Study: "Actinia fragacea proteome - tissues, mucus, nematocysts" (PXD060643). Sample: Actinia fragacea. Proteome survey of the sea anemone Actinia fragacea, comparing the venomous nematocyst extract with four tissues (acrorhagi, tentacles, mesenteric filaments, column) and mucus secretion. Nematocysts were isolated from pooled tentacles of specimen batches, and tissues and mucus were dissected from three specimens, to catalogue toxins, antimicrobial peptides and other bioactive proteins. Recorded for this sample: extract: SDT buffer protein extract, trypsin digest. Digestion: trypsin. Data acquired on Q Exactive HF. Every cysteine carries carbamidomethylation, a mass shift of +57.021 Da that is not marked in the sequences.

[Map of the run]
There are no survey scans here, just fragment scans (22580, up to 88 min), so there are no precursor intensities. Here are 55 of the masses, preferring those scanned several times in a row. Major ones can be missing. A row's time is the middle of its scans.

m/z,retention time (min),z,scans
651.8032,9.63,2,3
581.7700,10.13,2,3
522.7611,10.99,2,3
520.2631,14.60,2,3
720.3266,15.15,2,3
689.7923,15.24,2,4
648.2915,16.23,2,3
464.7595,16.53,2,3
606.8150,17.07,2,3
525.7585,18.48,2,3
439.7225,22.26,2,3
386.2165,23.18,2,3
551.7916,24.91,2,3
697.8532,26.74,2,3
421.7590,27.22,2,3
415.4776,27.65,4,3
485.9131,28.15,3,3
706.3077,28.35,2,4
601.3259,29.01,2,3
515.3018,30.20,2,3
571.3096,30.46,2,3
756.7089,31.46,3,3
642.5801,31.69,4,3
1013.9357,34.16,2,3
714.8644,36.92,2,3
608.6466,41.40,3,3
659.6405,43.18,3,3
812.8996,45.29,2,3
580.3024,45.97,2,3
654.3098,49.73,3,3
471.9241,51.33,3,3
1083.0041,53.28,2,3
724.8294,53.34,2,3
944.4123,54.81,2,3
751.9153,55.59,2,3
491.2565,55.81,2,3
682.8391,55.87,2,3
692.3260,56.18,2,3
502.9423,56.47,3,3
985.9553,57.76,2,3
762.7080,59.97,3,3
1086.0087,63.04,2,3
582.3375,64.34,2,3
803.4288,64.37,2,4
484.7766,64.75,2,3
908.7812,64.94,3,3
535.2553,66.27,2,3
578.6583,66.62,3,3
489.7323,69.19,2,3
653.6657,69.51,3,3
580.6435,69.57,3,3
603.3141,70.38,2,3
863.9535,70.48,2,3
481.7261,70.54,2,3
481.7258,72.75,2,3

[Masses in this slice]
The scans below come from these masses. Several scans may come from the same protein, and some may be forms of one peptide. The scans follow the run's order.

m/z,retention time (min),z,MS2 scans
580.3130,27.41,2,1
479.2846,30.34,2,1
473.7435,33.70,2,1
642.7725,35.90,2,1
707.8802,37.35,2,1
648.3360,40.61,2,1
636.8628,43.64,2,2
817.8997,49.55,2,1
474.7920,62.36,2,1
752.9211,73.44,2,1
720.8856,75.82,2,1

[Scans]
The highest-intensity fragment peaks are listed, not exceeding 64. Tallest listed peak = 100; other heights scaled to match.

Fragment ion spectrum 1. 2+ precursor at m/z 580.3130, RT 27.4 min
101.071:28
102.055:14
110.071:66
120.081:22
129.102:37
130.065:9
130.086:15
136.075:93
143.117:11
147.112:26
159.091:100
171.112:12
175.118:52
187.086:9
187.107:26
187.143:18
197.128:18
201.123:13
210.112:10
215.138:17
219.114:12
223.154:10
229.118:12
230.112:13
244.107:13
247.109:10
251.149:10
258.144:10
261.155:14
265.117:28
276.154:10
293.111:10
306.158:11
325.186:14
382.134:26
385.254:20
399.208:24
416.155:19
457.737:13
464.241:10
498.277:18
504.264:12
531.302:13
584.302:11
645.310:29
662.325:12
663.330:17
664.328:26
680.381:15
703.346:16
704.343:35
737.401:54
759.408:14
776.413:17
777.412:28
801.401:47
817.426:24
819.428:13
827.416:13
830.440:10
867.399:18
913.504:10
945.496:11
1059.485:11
Labelled peaks: imm(Q) (101.07); imm(E) (102.06); y1-18 (129.10); y1-17 (130.09); y1 (147.11); a2 (187.14); b2-18 (197.13); b2 (215.14); y2-18 (258.14); y2 (276.15); b3-18 (325.19); y8-18^2+ (464.24); y4 (504.26); y6 (704.34); y7 (817.43)
Best hit: LTQLAEVEEK, 0.99

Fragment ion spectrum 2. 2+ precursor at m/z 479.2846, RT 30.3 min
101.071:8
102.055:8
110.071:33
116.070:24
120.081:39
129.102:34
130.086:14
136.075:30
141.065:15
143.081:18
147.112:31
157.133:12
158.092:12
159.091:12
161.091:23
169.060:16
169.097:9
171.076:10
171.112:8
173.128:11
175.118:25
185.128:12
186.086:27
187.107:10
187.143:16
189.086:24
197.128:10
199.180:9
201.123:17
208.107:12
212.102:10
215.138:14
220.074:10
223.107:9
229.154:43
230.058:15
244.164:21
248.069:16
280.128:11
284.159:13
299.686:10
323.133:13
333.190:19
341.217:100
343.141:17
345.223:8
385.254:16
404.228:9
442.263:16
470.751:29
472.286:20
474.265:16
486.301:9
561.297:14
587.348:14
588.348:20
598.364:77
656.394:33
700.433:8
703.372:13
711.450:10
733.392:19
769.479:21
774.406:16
Labelled peaks: y1-18 (129.10); y1-17 (130.09); y1 (147.11); a2 (161.09); b2-18 (171.08); b2 (189.09); y2 (244.16); b3-18 (284.16); y3 (341.22); y4 (442.26); y6 (656.39); y7 (769.48)
Best hit: STLTLTPPK, 0.99

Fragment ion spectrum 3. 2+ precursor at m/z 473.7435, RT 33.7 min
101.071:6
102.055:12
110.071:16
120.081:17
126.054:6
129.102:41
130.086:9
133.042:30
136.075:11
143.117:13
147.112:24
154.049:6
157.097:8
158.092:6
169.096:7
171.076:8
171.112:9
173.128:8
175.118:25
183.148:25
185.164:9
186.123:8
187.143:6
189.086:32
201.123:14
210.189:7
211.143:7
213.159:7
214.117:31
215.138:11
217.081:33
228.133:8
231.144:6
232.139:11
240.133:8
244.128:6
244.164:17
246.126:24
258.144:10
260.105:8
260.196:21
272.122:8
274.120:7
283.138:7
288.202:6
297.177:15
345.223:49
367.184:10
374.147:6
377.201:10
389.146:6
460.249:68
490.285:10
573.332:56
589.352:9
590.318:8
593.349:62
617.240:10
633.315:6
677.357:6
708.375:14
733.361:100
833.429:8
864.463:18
Labelled peaks: imm(C(cam)) (133.04); y1-17 (158.09); y1 (175.12); a3 (186.12); b3 (214.12); y2 (232.14); y3 (345.22); y6^2+ (367.18); b4 (374.15); internal CID (389.15); y4 (460.25); y5 (573.33); y6 (733.36)
Best hit: GGVCIDLGR, 0.99

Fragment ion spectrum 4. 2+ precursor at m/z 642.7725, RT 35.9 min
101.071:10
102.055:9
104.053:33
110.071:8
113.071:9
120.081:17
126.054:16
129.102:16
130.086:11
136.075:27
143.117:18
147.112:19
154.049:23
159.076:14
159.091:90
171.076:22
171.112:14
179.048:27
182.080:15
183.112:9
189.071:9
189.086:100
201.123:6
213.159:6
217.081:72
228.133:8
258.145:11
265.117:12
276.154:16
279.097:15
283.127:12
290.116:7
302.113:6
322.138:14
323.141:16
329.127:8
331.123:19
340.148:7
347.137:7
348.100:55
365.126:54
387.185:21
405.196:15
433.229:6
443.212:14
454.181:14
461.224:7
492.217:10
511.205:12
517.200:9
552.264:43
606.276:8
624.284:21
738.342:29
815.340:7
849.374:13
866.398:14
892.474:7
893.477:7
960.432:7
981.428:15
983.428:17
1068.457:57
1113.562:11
Labelled peaks: imm(Q) (101.07); imm(E) (102.06); imm(F) (120.08); y1-18 (129.10); y1-17 (130.09); y1 (147.11); imm(W) (159.09); a2 (189.09); b2 (217.08); y2-18 (258.15); y2 (276.15); internal SDQ (331.12); y3-18 (387.19); y3 (405.20); internal SDQW (517.20); y4 (552.26); y5 (738.34); y6-17 (849.37); y6 (866.40); y7 (981.43); y8 (1068.46)
Best hit: SESDQWFEEK, 0.99

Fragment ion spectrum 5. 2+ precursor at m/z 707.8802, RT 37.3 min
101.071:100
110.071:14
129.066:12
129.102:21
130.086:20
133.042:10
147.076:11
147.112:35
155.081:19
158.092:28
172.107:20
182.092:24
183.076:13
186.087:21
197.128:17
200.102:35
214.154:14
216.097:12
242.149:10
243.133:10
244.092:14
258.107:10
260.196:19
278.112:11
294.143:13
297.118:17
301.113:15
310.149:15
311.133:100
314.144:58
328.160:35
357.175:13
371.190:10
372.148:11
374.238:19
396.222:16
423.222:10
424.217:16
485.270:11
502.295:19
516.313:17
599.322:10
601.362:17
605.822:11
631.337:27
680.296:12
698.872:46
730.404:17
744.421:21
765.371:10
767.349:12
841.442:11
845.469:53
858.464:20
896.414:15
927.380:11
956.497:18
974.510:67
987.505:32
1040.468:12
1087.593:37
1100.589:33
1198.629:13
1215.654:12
Labelled peaks: a1 (101.07); y1-18 (129.10); y1-17 (130.09); y1 (147.11); a2 (172.11); b2-18 (182.09); b2-17 (183.08); b2 (200.10); internal QI-28 (214.15); internal DQ-28 (216.10); internal QI (242.15); internal IE (243.13); internal DQ (244.09); y2 (260.20); b3-18 (310.15); b3-17 (311.13); b3 (328.16); internal LDQ (357.18); internal QIE (371.19); internal DQQ (372.15); b4-17 (424.22); y4 (516.31); y10-18^2+ (599.32); y5 (631.34); prec-18^2+ (698.87); y6 (744.42); y7 (845.47); y8-18 (956.50); y8 (974.51); y9 (1087.59); y10-17 (1198.63); y10 (1215.65)
Best hit: QAQIETLDQQLK, 0.99

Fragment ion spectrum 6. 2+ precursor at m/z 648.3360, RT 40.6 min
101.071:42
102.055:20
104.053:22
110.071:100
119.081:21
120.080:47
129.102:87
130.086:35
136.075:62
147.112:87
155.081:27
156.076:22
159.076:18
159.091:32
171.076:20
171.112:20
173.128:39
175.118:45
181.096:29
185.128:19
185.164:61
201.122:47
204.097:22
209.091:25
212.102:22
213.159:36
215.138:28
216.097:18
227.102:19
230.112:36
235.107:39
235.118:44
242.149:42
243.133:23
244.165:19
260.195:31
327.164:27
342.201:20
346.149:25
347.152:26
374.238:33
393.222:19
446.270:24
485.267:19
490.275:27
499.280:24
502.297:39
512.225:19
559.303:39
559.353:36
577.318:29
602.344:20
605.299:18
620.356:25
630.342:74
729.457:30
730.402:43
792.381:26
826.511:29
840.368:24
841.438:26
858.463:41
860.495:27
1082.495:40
Labelled peaks: imm(Q) (101.07); y1-18 (129.10); y1-17 (130.09); y1 (147.11); a2 (181.10); b2 (209.09); y2 (260.20); y3 (374.24); y4-17 (485.27); y4 (502.30); y6 (730.40); y7-17 (841.44); y7 (858.46)
Best hit: [-17.0265]-QPTQQDIQNLK, 0.99

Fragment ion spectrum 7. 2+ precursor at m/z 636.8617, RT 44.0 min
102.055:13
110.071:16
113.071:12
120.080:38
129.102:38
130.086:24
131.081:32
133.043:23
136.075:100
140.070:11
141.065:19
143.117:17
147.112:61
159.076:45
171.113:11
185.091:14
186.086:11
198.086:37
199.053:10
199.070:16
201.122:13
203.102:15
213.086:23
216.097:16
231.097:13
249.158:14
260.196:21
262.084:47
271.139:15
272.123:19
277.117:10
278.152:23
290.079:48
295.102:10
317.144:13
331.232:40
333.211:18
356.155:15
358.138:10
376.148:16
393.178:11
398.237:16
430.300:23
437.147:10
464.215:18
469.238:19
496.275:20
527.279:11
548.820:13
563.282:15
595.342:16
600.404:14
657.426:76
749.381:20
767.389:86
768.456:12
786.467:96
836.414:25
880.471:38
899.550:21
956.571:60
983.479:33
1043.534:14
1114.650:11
Labelled peaks: imm(E) (102.06); y1-18 (129.10); y1-17 (130.09); a2 (131.08); b2-18 (141.07); internal GL-28 (143.12); y1 (147.11); b2 (159.08); internal GL (171.11); b3-18 (198.09); b3 (216.10); y2 (260.20); b4 (317.14); y3 (331.23); b5-18 (356.16); y4 (430.30); b6-18 (469.24); y12-18^2+ (548.82); y6 (600.40); y7 (657.43); y8-18 (768.46); y8 (786.47); y9 (899.55); y10 (956.57); y12 (1114.65)
Best hit: GTGTGLEGGIVALK, 0.99

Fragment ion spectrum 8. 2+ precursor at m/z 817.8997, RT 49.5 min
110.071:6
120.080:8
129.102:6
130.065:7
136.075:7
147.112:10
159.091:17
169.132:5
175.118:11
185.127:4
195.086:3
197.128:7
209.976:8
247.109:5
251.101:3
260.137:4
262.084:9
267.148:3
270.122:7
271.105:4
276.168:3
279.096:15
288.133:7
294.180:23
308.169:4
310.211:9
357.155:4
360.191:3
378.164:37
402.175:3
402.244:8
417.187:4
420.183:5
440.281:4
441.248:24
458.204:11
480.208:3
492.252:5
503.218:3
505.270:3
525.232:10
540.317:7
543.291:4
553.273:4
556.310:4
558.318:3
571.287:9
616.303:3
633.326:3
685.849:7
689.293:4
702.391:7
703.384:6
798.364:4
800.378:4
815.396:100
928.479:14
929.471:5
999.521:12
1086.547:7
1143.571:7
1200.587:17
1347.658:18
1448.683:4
Labelled peaks: imm(F) (120.08); imm(W) (159.09); y1 (175.12); internal AI (185.13); a2 (260.14); b2-18 (270.12); b2 (288.13); y3 (402.24); b3-18 (417.19); y7-17 (798.36); y7 (815.40); y8 (928.48); y9 (999.52); y10 (1086.55); y11 (1143.57); y12 (1200.59); y13 (1347.66)
Best hit: WTFGGSAIPSNDQVR, 0.99

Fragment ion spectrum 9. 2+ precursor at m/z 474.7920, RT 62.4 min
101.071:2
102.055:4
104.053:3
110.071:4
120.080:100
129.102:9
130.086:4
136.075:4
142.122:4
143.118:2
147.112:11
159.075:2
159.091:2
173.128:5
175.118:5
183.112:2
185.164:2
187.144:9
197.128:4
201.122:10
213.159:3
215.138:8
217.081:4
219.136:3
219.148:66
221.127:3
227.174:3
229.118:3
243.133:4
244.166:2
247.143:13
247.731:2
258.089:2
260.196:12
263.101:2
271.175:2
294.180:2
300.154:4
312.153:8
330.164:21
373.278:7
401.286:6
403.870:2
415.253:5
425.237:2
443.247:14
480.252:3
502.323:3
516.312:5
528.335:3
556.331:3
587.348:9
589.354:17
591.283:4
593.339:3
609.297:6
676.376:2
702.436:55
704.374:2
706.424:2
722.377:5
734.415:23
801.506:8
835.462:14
Labelled peaks: imm(E) (102.06); imm(F) (120.08); y1-18 (129.10); y1-17 (130.09); y1 (147.11); internal LS-28 (173.13); internal LS-18 (183.11); internal VL-28 (185.16); internal LS (201.12); internal VL (213.16); internal EL-28 (215.14); internal SE (217.08); a2 (219.15); internal LL (227.17); internal EL (243.13); b2 (247.14); y2 (260.20); internal LSE-18 (312.15); internal LSE (330.16); y3 (373.28); internal LSEL (443.25); y4 (502.32); y5 (589.35); y6 (702.44); y7 (801.51)
Best hit: FVLSELLK, 0.99

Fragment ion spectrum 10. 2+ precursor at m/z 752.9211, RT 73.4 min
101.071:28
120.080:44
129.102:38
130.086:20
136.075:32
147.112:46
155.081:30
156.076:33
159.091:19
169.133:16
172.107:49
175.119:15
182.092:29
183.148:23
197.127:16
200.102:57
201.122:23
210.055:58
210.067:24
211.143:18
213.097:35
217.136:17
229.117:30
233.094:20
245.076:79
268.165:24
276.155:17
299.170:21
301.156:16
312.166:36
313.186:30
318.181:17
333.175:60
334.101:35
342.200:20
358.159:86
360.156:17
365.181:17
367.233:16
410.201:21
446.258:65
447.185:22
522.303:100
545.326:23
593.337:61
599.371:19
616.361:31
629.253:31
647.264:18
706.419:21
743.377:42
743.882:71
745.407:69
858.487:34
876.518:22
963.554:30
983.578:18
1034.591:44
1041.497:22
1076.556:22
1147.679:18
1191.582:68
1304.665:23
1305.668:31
Labelled peaks: y1 (156.08); y2 (213.10); b2 (245.08); y3 (312.17); internal DII (342.20); b3 (358.16); internal PIVG (367.23); y5 (522.30); y6 (593.34); y7 (706.42); y9 (876.52); y10 (963.55); y11 (1034.59); y12 (1147.68)
Best hit: EDIIASGLIAPIVGH, 0.99

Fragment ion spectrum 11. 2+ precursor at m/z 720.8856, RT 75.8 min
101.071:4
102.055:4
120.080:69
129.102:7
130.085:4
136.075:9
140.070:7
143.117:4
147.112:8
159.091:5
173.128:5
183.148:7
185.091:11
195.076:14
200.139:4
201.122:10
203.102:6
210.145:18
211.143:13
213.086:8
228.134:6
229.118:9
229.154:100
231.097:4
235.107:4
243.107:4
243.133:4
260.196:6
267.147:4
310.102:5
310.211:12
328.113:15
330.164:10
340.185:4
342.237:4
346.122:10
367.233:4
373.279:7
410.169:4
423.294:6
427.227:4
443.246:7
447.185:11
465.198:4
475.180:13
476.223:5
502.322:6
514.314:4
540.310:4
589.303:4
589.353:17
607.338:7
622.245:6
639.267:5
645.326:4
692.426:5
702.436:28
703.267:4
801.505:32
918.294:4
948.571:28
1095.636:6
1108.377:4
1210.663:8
Compared with scan 9, this peptide measures about 492.19 Da heavier. Shared peaks include that scan's y1, y2, y3, y4, y5, y6 and y7.
Labelled peaks: a1 (102.06); imm(F) (120.08); y1-18 (129.10); y1-17 (130.09); y1 (147.11); internal LS-28 (173.13); internal LS (201.12); a2 (203.10); b2-18 (213.09); b2 (231.10); internal EL (243.13); y2 (260.20); b3-18 (328.11); internal LSE (330.16); b3 (346.12); y3 (373.28); internal DFF (410.17); internal LSEL (443.25); b4-18 (475.18); y4 (502.32); y5 (589.35); b5-18 (622.25); y6 (702.44); y7 (801.51); y8 (948.57); y9 (1095.64); y10 (1210.66)
Best hit: ETDFFVLSELLK, 0.99

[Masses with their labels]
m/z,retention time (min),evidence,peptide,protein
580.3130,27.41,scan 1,LTQLAEVEEK,Sorting nexin-2 (A0A6P8IA27)
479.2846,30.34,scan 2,STLTLTPPK,Protein ERGIC-53-like (A0A6P8ILB3)
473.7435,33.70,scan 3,GGVCIDLGR,D-lactate dehydrogenase (cytochrome) (A0A6P8GY31)
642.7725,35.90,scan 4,SESDQWFEEK,Sorting nexin-2 (A0A6P8IA27)
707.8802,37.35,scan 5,QAQIETLDQQLK,Sorting nexin-2 (A0A6P8IA27)
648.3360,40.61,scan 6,[-17.0265]-QPTQQDIQNLK,Toll-interacting protein-like (A0A6P8HR13)
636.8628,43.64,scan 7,GTGTGLEGGIVALK,D-lactate dehydrogenase (cytochrome) (A0A6P8GY31)
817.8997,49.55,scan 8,WTFGGSAIPSNDQVR,Protein ERGIC-53-like (A0A6P8ILB3)
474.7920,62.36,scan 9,FVLSELLK,Sorting nexin-2 (A0A6P8IA27)
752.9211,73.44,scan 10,EDIIASGLIAPIVGH,D-lactate dehydrogenase (cytochrome) (A0A6P8GY31)
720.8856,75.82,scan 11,ETDFFVLSELLK,Sorting nexin-2 (A0A6P8IA27)

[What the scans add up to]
- Scans 1, 4, 5, 9 and 11: 5 peptides of Sorting nexin-2 (LOC116297462, A0A6P8IA27, Actinia tenebrosa). These scans cover residues 274-295, 338-347 and 357-368 of its 493 residues.
- Scans 2 and 8: 2 peptides of Protein ERGIC-53-like (LOC116302416, A0A6P8ILB3, Actinia tenebrosa). These scans cover residues 53-67 and 249-257 of its 490 residues.
- Scans 3, 7 and 10: 3 peptides of D-lactate dehydrogenase (cytochrome) (LOC116286728, A0A6P8GY31, Actinia tenebrosa). These scans cover residues 107-129 and 258-272 of its 360 residues.